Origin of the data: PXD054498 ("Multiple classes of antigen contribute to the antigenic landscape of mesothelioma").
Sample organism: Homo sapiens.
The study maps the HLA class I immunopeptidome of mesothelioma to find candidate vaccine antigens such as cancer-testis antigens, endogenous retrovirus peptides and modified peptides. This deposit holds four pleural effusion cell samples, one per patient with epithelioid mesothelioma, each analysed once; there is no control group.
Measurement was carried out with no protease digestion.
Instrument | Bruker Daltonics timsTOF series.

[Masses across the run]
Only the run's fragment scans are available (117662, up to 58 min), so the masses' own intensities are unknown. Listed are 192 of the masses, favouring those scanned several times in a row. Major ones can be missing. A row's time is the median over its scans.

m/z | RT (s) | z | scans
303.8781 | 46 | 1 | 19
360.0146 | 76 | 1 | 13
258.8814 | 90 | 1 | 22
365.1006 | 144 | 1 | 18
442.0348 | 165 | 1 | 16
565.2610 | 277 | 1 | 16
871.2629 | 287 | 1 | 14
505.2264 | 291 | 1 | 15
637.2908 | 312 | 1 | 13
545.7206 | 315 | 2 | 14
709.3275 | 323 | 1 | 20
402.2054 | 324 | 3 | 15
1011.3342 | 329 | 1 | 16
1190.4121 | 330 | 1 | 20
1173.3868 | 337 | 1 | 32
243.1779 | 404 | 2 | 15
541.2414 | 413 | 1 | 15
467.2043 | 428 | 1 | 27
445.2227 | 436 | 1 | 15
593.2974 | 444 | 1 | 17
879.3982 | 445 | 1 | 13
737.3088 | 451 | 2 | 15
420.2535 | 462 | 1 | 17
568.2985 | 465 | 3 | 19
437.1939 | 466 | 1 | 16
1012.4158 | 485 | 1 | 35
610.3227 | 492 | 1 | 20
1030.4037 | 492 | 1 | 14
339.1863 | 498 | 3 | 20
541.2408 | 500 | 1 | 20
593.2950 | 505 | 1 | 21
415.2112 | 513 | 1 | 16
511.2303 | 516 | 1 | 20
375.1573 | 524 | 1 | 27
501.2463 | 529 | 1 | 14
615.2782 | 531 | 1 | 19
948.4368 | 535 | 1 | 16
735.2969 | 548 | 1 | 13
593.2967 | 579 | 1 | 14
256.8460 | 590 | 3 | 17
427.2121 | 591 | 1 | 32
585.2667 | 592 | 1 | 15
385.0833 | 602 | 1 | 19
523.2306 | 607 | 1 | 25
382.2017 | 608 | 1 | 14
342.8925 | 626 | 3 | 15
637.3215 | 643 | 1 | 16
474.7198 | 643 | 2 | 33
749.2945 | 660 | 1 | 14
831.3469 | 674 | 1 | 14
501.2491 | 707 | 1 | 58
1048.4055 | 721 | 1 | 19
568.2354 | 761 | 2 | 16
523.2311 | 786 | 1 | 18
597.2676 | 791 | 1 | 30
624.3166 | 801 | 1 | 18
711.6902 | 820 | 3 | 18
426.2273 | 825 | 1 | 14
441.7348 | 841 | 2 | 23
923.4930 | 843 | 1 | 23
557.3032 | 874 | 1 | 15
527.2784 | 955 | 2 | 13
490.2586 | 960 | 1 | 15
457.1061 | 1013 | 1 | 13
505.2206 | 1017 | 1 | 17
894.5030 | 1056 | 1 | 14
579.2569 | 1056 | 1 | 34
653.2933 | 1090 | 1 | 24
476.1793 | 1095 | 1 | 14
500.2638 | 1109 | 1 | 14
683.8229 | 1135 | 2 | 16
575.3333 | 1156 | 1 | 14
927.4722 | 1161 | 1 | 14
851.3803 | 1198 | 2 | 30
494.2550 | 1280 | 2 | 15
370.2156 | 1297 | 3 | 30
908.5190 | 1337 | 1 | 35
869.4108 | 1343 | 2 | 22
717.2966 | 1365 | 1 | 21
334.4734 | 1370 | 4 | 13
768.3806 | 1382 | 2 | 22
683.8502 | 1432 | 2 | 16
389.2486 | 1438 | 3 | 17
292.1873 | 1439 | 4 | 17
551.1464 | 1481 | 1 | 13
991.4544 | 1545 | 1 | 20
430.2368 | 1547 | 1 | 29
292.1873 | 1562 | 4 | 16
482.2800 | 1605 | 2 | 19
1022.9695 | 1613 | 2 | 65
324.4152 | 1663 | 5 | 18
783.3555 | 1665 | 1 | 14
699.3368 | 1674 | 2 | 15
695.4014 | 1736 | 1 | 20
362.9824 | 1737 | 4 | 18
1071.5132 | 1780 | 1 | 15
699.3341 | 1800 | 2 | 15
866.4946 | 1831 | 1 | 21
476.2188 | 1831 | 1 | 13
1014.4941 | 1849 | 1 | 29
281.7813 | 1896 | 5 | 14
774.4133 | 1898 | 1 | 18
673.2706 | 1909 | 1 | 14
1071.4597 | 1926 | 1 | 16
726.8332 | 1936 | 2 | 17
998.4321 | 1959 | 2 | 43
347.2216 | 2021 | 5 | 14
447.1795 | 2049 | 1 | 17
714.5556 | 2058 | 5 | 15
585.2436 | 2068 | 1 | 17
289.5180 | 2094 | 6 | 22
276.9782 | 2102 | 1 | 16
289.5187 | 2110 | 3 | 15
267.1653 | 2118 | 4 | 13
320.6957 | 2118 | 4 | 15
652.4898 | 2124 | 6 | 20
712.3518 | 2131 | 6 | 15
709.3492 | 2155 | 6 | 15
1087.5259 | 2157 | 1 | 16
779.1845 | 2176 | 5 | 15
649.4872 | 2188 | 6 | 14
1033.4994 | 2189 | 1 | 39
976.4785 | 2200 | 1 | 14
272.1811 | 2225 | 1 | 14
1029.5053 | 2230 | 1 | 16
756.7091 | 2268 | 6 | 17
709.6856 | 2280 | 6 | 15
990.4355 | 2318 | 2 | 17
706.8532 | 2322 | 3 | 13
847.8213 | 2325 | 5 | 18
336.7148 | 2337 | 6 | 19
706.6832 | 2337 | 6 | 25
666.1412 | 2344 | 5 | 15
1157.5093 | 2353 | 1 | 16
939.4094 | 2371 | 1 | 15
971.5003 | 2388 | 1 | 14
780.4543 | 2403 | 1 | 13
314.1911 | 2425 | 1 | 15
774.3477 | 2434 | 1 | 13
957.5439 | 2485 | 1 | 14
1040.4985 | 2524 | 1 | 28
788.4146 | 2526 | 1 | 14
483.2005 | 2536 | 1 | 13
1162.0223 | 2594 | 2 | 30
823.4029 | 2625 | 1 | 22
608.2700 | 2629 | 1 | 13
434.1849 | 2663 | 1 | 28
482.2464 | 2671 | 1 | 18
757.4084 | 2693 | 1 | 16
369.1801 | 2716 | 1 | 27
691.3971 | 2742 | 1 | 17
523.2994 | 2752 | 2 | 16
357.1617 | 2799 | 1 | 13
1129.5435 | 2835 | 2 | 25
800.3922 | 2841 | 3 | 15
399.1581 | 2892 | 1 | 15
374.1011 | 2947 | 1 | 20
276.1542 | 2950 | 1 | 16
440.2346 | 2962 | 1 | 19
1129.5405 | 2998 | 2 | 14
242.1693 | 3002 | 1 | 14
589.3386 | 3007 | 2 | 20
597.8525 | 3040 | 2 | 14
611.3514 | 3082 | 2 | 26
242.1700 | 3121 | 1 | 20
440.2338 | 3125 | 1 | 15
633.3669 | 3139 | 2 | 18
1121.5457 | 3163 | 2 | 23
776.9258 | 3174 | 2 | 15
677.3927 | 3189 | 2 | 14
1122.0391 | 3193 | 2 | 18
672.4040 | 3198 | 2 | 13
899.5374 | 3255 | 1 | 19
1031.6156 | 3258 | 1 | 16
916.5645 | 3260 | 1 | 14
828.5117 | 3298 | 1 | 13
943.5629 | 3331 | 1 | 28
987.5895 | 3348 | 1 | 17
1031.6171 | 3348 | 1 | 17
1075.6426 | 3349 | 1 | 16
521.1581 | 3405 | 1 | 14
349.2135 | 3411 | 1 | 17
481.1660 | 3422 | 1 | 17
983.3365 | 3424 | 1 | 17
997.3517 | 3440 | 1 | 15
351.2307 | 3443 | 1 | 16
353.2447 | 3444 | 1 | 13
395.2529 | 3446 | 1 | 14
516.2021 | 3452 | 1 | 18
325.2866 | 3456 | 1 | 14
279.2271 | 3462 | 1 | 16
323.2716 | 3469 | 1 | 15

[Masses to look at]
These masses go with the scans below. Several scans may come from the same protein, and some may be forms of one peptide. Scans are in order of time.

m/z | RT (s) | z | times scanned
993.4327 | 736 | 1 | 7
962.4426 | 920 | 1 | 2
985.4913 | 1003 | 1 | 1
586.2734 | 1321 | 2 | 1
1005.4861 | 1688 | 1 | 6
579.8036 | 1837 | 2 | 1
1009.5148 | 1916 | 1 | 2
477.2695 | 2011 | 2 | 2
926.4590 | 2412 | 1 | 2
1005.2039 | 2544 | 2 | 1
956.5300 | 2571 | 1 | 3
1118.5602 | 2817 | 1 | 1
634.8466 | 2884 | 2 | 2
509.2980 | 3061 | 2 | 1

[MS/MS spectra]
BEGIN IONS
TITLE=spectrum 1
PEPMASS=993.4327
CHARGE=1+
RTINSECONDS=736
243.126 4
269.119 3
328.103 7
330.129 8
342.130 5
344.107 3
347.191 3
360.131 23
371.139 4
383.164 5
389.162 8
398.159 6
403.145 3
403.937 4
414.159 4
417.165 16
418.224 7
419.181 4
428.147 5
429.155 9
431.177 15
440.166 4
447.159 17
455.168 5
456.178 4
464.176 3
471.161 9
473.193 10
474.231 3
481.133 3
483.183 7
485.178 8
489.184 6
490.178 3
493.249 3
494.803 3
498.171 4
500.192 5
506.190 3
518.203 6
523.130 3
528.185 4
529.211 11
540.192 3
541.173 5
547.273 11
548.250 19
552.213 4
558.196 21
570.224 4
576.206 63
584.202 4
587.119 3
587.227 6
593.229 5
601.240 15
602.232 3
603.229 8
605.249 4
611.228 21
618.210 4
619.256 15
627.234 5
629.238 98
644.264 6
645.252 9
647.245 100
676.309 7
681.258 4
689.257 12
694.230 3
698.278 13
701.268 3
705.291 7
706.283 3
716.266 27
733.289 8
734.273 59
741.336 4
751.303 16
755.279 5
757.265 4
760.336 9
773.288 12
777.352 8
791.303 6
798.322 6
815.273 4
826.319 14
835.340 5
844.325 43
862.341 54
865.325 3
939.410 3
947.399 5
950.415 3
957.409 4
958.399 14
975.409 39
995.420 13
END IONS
Assignments:
- 330.129: internal-EEA
- 342.130: internal-ETE-H2O
- 347.191: y3
- 360.131: internal-ETE
- 418.224: y4
- 429.155: b4-H2O
- 431.177: internal-TEEA
- 447.159: b4
- 489.184: internal-ETEE
- 547.273: y5
- 558.196: b5-H2O
- 576.206: b5
- 619.256: a6
- 629.238: b6-H2O
- 647.245: b6
- 676.309: y6
- 706.283: a7
- 716.266: b7-H2O
- 734.273: b7
- 760.336: y7-NH3
- 777.352: y7
- 844.325: b8-H2O
- 862.341: b8
- 975.409: precursor-H2O
Hits:
* SETEEASQL (99%)

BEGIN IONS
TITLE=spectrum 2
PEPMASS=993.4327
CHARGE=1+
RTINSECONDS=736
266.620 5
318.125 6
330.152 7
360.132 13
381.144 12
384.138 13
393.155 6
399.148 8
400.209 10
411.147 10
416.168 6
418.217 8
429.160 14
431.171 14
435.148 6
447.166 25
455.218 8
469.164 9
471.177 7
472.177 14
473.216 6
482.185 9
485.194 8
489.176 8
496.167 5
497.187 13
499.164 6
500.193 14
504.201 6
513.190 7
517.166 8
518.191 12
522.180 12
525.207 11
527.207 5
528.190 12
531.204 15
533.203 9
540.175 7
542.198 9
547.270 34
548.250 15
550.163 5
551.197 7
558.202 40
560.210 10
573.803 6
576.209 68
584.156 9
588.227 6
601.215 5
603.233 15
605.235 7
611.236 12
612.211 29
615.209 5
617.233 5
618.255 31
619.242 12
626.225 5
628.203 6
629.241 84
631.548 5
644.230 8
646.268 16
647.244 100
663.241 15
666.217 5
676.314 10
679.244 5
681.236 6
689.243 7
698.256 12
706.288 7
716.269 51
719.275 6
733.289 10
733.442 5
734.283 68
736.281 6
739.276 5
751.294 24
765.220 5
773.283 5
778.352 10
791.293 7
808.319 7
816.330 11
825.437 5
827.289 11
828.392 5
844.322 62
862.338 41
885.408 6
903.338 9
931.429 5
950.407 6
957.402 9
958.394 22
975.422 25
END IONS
The same precursor as scan 1 and at about the same time. The peaks in common include that scan's b4, b5, b6, b7, b8, y4, y5 and y6.
Assignments:
- 318.125: b3
- 360.132: internal-ETE
- 400.209: y4-H2O
- 416.168: internal-EASQ
- 418.217: y4
- 429.160: b4-H2O
- 431.171: internal-TEEA
- 447.166: b4
- 489.176: internal-ETEE
- 547.270: y5
- 558.202: b5-H2O
- 576.209: b5
- 619.242: a6
- 629.241: b6-H2O
- 647.244: b6
- 676.314: y6
- 706.288: a7
- 716.269: b7-H2O
- 734.283: b7
- 844.322: b8-H2O
- 862.338: b8
- 975.422: precursor-H2O
Hits:
* SETEEASQL (99%)

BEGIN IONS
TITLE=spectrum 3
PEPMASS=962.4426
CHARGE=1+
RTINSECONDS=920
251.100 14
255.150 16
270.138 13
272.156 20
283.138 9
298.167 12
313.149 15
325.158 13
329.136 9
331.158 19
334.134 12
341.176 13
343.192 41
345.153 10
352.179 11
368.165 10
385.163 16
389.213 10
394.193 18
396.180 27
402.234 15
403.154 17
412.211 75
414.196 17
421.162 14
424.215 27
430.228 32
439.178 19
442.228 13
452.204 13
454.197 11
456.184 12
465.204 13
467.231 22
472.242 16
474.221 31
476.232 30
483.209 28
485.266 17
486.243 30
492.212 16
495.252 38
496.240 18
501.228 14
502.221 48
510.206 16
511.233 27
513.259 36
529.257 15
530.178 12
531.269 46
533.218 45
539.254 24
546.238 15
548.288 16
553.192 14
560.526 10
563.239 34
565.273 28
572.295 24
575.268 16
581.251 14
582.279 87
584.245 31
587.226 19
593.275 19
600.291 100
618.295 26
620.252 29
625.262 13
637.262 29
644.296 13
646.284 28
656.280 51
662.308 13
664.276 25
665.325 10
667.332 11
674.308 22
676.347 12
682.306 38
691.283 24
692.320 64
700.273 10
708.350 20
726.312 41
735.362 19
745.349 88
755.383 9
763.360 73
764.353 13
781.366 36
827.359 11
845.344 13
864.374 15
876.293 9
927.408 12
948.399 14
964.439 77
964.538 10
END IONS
Assignments:
- 272.156: b3
- 331.158: internal-TAAS
- 343.192: b4
- 402.234: a5
- 412.211: b5-H2O
- 430.228: b5
- 439.178: internal-STSY
- 513.259: b6-H2O
- 531.269: b6
- 533.218: y4
- 600.291: b7-H2O
- 618.295: b7
- 620.252: y5
- 691.283: y6
- 763.360: b8-H2O
- 764.353: b8-H2O iso1
- 781.366: b8
- 845.344: y8-H2O
Hits:
* VTAASTSYY (95%)

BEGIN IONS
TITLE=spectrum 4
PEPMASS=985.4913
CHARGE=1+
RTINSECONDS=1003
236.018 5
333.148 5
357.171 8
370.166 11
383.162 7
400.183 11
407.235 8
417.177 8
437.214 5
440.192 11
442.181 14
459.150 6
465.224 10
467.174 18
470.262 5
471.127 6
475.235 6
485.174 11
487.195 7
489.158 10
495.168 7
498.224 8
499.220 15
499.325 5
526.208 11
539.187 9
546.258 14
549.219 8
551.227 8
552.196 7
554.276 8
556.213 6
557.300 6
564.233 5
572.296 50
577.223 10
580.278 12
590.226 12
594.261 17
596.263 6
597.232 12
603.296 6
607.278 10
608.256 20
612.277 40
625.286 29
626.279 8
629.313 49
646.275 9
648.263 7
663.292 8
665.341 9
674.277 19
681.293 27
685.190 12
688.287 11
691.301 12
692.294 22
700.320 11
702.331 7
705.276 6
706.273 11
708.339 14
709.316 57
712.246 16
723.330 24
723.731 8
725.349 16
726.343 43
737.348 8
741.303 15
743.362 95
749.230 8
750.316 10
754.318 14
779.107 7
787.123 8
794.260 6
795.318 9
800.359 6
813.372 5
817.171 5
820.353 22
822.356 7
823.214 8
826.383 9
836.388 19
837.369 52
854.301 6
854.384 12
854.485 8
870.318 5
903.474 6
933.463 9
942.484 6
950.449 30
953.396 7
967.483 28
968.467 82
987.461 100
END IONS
Assignments:
- 357.171: b3
- 370.166: internal-GPNT
- 383.162: internal-NGPN
- 475.235: y4
- 554.276: y5-H2O
- 572.296: y5
- 607.278: b6-H2O
- 608.256: b6-NH3
- 612.277: y6-NH3
- 625.286: b6
- 626.279: b6 iso1
- 629.313: y6
- 708.339: b7-H2O
- 709.316: b7-NH3
- 725.349: y7-H2O
- 726.343: b7
- 743.362: y7
- 826.383: a8
- 836.388: b8-H2O
- 837.369: b8-NH3
- 854.384: b8
- 967.483: precursor-H2O
- 968.467: precursor-NH3
Hits:
* LENGPNTQL (99%)

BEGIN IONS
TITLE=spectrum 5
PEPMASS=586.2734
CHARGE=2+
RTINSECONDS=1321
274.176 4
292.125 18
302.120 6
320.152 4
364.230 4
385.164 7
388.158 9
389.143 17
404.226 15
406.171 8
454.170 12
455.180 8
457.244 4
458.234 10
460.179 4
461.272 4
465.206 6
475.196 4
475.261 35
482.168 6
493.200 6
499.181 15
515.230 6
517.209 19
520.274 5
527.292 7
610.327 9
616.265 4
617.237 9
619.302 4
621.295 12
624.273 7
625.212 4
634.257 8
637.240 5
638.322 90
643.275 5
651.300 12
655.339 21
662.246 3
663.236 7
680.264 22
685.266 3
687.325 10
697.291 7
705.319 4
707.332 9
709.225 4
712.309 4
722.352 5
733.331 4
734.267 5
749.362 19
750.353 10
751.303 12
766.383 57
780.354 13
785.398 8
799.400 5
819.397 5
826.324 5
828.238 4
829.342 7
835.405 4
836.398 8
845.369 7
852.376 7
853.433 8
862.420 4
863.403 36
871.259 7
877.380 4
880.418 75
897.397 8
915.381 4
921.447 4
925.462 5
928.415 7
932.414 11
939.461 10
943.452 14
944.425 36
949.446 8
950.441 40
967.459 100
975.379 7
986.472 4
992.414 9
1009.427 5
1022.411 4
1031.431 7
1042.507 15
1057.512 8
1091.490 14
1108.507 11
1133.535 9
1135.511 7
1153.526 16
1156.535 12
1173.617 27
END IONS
Assignments:
- 292.125: y2
- 388.158: y3-H2O
- 389.143: y3-NH3
- 404.226: b3
- 406.171: y3
- 457.244: b4-H2O
- 458.234: b4-NH3
- 475.261: b4
- 493.200: internal-YQNS
- 517.209: y4-NH3
- 610.327: a5
- 621.295: b5-NH3
- 638.322: b5
- 680.264: y5-NH3
- 697.291: y5
- 749.362: b6-NH3
- 750.353: b6-NH3 iso1
- 751.303: y6-NH3
- 766.383: b6
- 862.420: b7-H2O
- 863.403: b7-NH3
- 880.418: b7
- 897.397: y7-H2O
- 915.381: y7
- 939.461: a8
- 949.446: b8-H2O
- 950.441: b8-NH3
- 967.459: b8
Hits:
* KQFAYQNSW (99%)

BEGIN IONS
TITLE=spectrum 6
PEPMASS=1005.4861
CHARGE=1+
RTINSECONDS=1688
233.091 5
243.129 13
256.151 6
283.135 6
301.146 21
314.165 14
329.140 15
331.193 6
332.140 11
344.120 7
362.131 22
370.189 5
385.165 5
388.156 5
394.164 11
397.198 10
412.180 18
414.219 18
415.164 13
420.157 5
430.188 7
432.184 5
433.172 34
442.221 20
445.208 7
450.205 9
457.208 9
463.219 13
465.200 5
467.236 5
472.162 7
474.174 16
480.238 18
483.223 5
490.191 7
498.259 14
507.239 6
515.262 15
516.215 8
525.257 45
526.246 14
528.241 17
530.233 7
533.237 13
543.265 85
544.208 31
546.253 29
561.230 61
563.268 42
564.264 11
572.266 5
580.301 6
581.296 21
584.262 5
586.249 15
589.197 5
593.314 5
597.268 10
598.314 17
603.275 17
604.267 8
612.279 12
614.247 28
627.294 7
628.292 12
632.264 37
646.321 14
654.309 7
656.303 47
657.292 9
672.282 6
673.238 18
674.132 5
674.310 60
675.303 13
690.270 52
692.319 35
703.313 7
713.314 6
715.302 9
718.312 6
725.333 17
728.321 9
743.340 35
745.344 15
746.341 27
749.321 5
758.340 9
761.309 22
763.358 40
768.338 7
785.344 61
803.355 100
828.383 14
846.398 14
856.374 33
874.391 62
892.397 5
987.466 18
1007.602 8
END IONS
Assignments:
- 233.091: internal-TM
- 243.129: b2
- 283.135: internal-AQT-H2O
- 301.146: internal-AQT
- 314.165: b3
- 329.140: internal-EAQ
- 344.120: internal-TME-H2O
- 362.131: internal-TME
- 430.188: internal-EAQT
- 432.184: internal-AQTM
- 433.172: internal-TMEA
- 442.221: b4
- 445.208: y4-H2O
- 463.219: y4
- 490.191: internal-QTME
- 525.257: b5-H2O
- 526.246: b5-NH3
- 543.265: b5
- 546.253: y5-H2O
- 564.264: y5
- 646.321: a6
- 656.303: b6-H2O
- 657.292: b6-NH3
- 674.310: b6
- 675.303: y6-NH3
- 692.319: y6
- 745.344: y7-H2O
- 746.341: y7-NH3
- 763.358: y7
- 785.344: b7-H2O
- 803.355: b7
- 846.398: a8
- 856.374: b8-H2O
- 874.391: b8
- 892.397: y8
- 987.466: precursor-H2O
Hits:
* IEAQTMEAL (99%)

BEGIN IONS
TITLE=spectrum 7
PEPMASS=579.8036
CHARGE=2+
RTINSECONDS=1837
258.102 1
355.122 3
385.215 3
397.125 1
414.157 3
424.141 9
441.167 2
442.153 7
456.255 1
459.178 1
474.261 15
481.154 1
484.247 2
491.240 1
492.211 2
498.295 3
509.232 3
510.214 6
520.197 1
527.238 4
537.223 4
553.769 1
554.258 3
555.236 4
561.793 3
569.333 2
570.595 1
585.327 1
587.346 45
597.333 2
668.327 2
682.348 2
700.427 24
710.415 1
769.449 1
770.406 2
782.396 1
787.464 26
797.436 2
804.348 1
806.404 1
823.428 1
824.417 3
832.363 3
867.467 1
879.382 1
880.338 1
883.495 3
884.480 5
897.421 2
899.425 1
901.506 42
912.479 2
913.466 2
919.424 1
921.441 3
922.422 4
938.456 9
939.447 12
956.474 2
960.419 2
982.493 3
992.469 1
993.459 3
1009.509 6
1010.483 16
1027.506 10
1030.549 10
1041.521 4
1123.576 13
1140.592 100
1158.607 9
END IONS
Assignments:
- 258.102: b2
- 355.122: b3-NH3
- 385.215: internal-LRD
- 441.167: b4-H2O
- 442.153: b4-NH3
- 456.255: y4-H2O
- 459.178: b4
- 474.261: y4
- 498.295: internal-ILRD
- 554.258: b5-H2O
- 555.236: b5-NH3
- 569.333: y5-H2O
- 587.346: y5
- 668.327: b6-NH3
- 700.427: y6
- 769.449: y7-H2O
- 787.464: y7
- 823.428: b7-H2O
- 824.417: b7-NH3
- 883.495: y8-H2O
- 884.480: y8-NH3
- 901.506: y8
- 938.456: b8-H2O
- 939.447: b8-NH3
- 956.474: b8
- 1009.509: b9-H2O
- 1010.483: b9-NH3
- 1027.506: b9
- 1030.549: y9
- 1158.607: precursor
Hits:
* QENSILRDAL (99%)

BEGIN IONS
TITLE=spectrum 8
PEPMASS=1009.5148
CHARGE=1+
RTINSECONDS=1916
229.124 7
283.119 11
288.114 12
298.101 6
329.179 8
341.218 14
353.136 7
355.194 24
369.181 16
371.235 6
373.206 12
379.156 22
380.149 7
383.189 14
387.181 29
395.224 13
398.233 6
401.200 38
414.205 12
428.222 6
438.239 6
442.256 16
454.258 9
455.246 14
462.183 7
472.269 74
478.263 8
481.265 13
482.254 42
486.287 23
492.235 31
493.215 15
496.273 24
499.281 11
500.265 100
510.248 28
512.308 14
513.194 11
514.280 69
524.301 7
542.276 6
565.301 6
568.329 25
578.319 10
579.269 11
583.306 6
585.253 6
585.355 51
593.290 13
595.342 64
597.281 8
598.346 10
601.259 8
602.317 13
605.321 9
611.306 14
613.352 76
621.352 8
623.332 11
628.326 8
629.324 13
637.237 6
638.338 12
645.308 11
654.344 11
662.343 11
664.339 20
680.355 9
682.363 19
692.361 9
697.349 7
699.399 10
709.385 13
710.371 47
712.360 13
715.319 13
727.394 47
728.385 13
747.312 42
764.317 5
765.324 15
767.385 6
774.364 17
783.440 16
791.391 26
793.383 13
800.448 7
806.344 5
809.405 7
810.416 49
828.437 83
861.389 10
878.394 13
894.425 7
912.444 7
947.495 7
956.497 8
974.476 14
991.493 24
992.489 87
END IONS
Assignments:
- 283.119: y2
- 288.114: internal-TEG
- 329.179: internal-LNT
- 341.218: internal-LLN
- 369.181: b4-H2O
- 379.156: y3-H2O
- 387.181: b4
- 398.233: internal-GLLN
- 401.200: internal-TEGL
- 442.256: internal-LLNT
- 472.269: a5
- 482.254: b5-H2O
- 492.235: y4-H2O
- 493.215: y4-NH3
- 500.265: b5
- 510.248: y4
- 585.355: a6
- 595.342: b6-H2O
- 605.321: y5-H2O
- 613.352: b6
- 623.332: y5
- 662.343: y6-H2O
- 680.355: y6
- 699.399: a7
- 709.385: b7-H2O
- 710.371: b7-NH3
- 727.394: b7
- 728.385: b7 iso1
- 791.391: y7-H2O
- 800.448: a8
- 809.405: y7
- 810.416: b8-H2O
- 828.437: b8
- 991.493: precursor-H2O
- 992.489: precursor-NH3
Hits:
* VTEGLLNTY (98%)

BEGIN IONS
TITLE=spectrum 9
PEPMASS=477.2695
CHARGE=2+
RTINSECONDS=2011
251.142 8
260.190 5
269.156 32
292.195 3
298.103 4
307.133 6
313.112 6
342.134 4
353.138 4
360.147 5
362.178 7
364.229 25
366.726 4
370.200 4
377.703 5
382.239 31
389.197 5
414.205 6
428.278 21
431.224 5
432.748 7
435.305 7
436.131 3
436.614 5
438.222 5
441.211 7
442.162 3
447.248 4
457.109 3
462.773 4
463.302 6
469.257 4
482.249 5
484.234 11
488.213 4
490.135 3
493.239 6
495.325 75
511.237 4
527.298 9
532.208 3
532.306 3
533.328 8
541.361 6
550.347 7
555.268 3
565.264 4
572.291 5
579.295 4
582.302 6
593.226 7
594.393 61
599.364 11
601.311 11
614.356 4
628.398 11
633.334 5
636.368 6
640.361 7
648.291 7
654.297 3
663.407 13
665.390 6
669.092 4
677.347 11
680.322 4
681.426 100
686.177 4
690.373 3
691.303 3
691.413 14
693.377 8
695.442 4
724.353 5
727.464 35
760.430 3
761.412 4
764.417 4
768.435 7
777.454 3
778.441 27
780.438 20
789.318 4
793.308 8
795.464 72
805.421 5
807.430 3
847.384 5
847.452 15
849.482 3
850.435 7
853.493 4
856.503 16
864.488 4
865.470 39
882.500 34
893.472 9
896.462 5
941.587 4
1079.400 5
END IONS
Assignments:
- 269.156: y2
- 342.134: b4-H2O
- 360.147: b4
- 364.229: y3-H2O
- 382.239: y3
- 432.748: y8-H2O 2+
- 441.211: b5-H2O
- 463.302: internal-VILH
- 495.325: y4
- 555.268: b6-NH3
- 572.291: b6
- 594.393: y5
- 663.407: y6-H2O
- 681.426: y6
- 777.454: y7-H2O
- 778.441: y7-NH3
- 795.464: y7
- 805.421: b8-NH3
- 864.488: y8-H2O
- 865.470: y8-NH3
- 882.500: y8
Hits:
* ASNSVILHL (99%)

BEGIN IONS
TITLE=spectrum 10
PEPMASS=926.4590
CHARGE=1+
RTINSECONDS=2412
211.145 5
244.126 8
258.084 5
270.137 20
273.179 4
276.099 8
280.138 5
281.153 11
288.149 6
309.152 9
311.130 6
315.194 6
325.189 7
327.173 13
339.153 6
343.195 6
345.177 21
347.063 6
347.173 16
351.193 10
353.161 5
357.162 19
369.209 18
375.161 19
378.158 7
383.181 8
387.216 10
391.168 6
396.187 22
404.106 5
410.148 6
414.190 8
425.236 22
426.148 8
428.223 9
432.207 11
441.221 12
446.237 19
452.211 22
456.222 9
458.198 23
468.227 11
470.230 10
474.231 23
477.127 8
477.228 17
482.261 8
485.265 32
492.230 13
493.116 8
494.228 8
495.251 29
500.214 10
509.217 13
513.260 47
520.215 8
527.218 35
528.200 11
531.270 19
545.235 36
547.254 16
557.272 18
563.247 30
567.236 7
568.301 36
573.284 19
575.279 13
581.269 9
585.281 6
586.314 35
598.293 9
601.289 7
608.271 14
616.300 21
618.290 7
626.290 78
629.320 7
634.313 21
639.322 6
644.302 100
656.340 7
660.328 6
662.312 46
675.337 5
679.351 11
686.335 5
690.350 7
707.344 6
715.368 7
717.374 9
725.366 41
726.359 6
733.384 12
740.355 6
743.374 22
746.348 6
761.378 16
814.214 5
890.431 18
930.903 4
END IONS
Assignments:
- 244.126: internal-VGS
- 258.084: internal-GSM-H2O
- 276.099: internal-GSM
- 288.149: b3
- 345.177: internal-STVG
- 369.209: b4-H2O
- 375.161: internal-VGSM
- 387.216: b4
- 396.187: y3
- 513.260: b6-H2O
- 531.270: b6
- 634.313: a7
- 639.322: y6
- 644.302: b7-H2O
- 662.312: b7
- 733.384: a8
- 740.355: y7
- 743.374: b8-H2O
- 761.378: b8
Hits:
* VSTVGSMVF (95%)

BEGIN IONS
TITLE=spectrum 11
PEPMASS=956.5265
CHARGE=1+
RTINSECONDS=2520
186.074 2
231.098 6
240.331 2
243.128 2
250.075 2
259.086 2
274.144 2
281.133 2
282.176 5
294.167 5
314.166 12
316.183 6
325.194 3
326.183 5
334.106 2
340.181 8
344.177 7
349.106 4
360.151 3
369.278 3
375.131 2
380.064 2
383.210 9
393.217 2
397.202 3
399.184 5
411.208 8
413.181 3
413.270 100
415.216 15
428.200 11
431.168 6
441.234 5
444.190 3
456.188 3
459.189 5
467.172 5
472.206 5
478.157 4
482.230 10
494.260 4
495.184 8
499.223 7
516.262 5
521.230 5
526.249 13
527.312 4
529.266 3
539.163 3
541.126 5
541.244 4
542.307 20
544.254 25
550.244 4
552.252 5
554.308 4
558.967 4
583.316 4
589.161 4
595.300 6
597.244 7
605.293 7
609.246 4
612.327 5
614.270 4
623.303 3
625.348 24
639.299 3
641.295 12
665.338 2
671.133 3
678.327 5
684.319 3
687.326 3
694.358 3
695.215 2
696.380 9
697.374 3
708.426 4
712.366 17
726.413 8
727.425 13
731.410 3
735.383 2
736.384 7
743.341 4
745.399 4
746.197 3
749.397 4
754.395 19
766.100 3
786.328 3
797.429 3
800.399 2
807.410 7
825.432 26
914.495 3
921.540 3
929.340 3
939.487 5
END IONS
Assignments:
- 231.098: b2
- 243.128: internal-EL
- 282.176: internal-PIA
- 314.166: internal-ELA
- 316.183: a3
- 340.181: internal-EPI
- 344.177: b3
- 397.202: b4-H2O
- 413.270: y4
- 415.216: b4
- 516.262: a5
- 526.249: b5-H2O
- 542.307: y5
- 544.254: b5
- 623.303: b6-H2O
- 641.295: b6
- 708.426: y7-H2O
- 726.413: y7
- 736.384: b7-H2O
- 754.395: b7
- 797.429: a8
- 807.410: b8-H2O
- 825.432: b8
- 939.487: precursor-NH3
Hits:
* TELAEPIAI (99%)

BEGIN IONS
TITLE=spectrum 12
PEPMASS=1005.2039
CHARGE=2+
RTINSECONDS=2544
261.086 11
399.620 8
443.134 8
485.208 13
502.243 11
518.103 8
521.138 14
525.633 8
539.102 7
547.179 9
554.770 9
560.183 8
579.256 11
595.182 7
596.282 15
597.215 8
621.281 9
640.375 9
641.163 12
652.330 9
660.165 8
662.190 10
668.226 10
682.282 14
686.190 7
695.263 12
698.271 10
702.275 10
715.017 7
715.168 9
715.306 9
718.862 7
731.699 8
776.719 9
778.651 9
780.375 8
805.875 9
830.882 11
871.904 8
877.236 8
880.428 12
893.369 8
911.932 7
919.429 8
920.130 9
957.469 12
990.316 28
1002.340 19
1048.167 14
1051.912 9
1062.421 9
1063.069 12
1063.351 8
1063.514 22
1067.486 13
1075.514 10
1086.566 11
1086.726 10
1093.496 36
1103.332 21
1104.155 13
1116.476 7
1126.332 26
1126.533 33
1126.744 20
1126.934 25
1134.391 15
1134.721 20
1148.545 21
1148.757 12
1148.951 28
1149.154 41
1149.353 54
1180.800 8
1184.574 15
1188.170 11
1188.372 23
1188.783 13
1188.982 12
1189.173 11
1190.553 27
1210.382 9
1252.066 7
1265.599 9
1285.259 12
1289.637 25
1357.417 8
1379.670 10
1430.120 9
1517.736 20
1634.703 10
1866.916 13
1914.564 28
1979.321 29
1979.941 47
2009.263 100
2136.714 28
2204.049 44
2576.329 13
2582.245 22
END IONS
Assignments: -
Hits: none found

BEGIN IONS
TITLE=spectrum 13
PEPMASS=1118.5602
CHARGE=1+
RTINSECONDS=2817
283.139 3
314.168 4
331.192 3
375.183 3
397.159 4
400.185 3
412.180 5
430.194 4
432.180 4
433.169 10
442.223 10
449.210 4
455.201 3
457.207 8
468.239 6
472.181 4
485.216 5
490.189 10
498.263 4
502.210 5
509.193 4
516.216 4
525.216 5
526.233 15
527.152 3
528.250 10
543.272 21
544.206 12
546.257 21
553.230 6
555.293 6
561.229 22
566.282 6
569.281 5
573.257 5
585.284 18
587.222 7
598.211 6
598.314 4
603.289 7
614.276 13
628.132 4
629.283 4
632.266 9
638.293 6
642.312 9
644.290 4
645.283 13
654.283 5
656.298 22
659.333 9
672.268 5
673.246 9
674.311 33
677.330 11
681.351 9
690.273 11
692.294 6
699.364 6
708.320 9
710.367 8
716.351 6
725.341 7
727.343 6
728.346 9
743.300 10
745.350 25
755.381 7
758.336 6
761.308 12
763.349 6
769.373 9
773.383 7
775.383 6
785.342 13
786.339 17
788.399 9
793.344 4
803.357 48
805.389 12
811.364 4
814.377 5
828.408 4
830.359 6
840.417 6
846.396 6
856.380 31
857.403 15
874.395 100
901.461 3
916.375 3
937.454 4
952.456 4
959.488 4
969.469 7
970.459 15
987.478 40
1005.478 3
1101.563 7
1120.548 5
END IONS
Relative to scan 6, the neutral mass is about 113.07 Da heavier. Shared peaks include scan 6's b3, b4, b5, b6, b7 and b8. Moved by the same mass: scan 6's y5 to 677.330 (y6 here), y6 to 805.389 (y7 here), y8 to 1005.478 (y9 here).
Assignments:
- 314.168: b3
- 430.194: internal-EAQT
- 432.180: internal-AQTM
- 433.169: internal-TMEA
- 442.223: b4
- 490.189: internal-QTME
- 526.233: b5-NH3
- 543.272: b5
- 656.298: b6-H2O
- 659.333: y6-H2O
- 674.311: b6
- 677.330: y6
- 785.342: b7-H2O
- 786.339: b7-NH3
- 788.399: y7-NH3
- 803.357: b7
- 805.389: y7
- 846.396: a8
- 856.380: b8-H2O
- 874.395: b8
- 959.488: a9
- 969.469: b9-H2O
- 970.459: b9-NH3
- 987.478: b9
- 1005.478: y9
- 1101.563: precursor-NH3
Hits:
* IEAQTMEALL (99%)

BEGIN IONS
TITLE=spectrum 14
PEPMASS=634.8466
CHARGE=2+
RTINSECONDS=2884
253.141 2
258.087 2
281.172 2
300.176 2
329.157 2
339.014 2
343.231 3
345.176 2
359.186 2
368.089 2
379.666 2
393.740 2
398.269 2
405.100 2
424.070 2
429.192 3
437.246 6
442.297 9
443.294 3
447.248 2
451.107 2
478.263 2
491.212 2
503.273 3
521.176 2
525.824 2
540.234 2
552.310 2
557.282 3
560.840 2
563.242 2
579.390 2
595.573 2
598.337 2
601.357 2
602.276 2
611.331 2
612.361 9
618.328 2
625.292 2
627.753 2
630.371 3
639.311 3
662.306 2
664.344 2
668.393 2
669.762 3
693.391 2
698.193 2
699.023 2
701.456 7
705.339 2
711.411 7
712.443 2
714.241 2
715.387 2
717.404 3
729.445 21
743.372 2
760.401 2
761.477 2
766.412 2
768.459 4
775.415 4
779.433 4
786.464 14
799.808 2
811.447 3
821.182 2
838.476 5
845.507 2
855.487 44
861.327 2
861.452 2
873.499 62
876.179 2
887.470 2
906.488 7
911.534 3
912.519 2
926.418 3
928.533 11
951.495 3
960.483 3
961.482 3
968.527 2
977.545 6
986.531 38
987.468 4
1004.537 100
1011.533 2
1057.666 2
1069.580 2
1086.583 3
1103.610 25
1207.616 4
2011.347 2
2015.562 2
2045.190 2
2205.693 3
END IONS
Relative to scan 10, this peptide measures about 342.23 Da heavier. Shared peaks include that scan's y6. Shifted by that mass: that scan's b3 to 630.371 (b6 here), b4 to 729.445 (b7 here), b6 to 873.499 (b9 here), b7 to 1004.537 (b10 here), b8 to 1103.610 (b11 here).
Assignments:
- 343.231: b3
- 345.176: internal-STVG
- 393.740: b8 2+
- 437.246: b9 2+
- 442.297: b4
- 443.294: b4 iso1
- 540.234: y5
- 552.310: b11 2+
- 612.361: b6-H2O
- 630.371: b6
- 639.311: y6
- 701.456: a7
- 729.445: b7
- 768.459: b8-H2O
- 786.464: b8
- 845.507: a9
- 855.487: b9-H2O
- 873.499: b9
- 986.531: b10-H2O
- 1004.537: b10
- 1086.583: b11-NH3
- 1103.610: b11
Hits:
* KTLVSTVGSMVF (99%)

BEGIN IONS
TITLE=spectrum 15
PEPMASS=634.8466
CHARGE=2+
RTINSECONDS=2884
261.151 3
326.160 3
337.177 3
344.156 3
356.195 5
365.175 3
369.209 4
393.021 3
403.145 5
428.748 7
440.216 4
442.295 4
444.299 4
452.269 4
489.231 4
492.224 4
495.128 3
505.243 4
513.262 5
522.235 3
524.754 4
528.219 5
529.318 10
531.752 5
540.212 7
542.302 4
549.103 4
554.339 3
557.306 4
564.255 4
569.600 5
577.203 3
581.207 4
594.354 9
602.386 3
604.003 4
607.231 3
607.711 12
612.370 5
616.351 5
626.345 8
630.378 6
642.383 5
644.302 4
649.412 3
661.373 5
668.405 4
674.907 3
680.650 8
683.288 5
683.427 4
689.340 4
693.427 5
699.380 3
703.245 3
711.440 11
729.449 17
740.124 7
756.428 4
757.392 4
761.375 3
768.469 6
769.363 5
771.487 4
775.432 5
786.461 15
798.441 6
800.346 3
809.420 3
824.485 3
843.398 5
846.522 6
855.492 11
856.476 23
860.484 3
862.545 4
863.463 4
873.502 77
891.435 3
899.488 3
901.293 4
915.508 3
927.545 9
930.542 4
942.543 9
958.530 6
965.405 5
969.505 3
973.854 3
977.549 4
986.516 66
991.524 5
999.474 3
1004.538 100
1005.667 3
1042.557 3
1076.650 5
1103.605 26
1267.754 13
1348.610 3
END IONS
The same precursor as scan 14 and at about the same time. The peaks in common include that scan's b4, b6, b7, b8, b9, b10 and b11.
Assignments:
- 428.748: b9-NH3 2+
- 442.295: b4
- 522.235: y5-H2O
- 529.318: b5
- 602.386: a6
- 612.370: b6-H2O
- 626.345: precursor-NH3 2+
- 630.378: b6
- 711.440: b7-H2O
- 729.449: b7
- 768.469: b8-H2O
- 786.461: b8
- 855.492: b9-H2O
- 856.476: b9-NH3
- 873.502: b9
- 986.516: b10-H2O
- 1004.538: b10
- 1103.605: b11
Hits:
* KTLVSTVGSMVF (99%)

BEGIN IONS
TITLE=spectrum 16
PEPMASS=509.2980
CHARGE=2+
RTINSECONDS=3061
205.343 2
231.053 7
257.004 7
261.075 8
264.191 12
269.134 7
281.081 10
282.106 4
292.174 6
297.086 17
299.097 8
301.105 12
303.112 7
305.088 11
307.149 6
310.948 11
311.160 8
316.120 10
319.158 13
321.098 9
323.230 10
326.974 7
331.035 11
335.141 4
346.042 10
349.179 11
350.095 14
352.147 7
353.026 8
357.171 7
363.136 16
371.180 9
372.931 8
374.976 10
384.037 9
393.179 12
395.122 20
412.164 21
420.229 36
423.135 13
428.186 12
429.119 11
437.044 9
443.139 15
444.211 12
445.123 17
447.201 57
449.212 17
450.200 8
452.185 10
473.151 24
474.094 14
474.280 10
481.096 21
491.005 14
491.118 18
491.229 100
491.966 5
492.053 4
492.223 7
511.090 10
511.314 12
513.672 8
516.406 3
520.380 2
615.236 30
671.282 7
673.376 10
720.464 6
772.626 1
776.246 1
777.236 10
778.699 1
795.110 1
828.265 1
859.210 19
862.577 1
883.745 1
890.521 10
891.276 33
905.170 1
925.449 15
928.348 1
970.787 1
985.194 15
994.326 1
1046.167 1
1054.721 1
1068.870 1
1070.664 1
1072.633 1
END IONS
Assignments: -
Hits: unassigned

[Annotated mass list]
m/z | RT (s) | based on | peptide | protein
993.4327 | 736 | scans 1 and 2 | SETEEASQL | RRBP1
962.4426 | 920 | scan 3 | VTAASTSYY | RBM4
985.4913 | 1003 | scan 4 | LENGPNTQL | RRBP1
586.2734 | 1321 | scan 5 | KQFAYQNSW | EPRS1
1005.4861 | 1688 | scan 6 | IEAQTMEAL | RRBP1
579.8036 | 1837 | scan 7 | QENSILRDAL | RRBP1
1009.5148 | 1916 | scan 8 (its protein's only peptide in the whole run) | VTEGLLNTY | NLN (rests on one peptide)
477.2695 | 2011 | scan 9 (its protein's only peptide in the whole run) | ASNSVILHL | C1QL4 (or a close relative) (rests on one peptide)
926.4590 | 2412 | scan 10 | VSTVGSMVF | RRBP1
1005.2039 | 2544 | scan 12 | no label | -
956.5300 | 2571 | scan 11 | TELAEPIAI | EPRS1
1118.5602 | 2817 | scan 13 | IEAQTMEALL | RRBP1
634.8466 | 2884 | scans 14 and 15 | KTLVSTVGSMVF | RRBP1
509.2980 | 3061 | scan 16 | no label | -

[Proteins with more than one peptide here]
- Scans 1, 2, 4, 6, 7, 10, 13, 14 and 15: 7 peptides of Ribosome-binding protein 1 (RRBP1, Q9P2E9). These scans cover residues 651-662, 787-795, 800-809, 1059-1068 and 1341-1349 of its 1410 residues.
- Scans 5 and 11: 2 peptides of Bifunctional glutamate/proline--tRNA ligase (EPRS1, P07814). These scans cover residues 1110-1118 and 1265-1273 of its 1512 residues.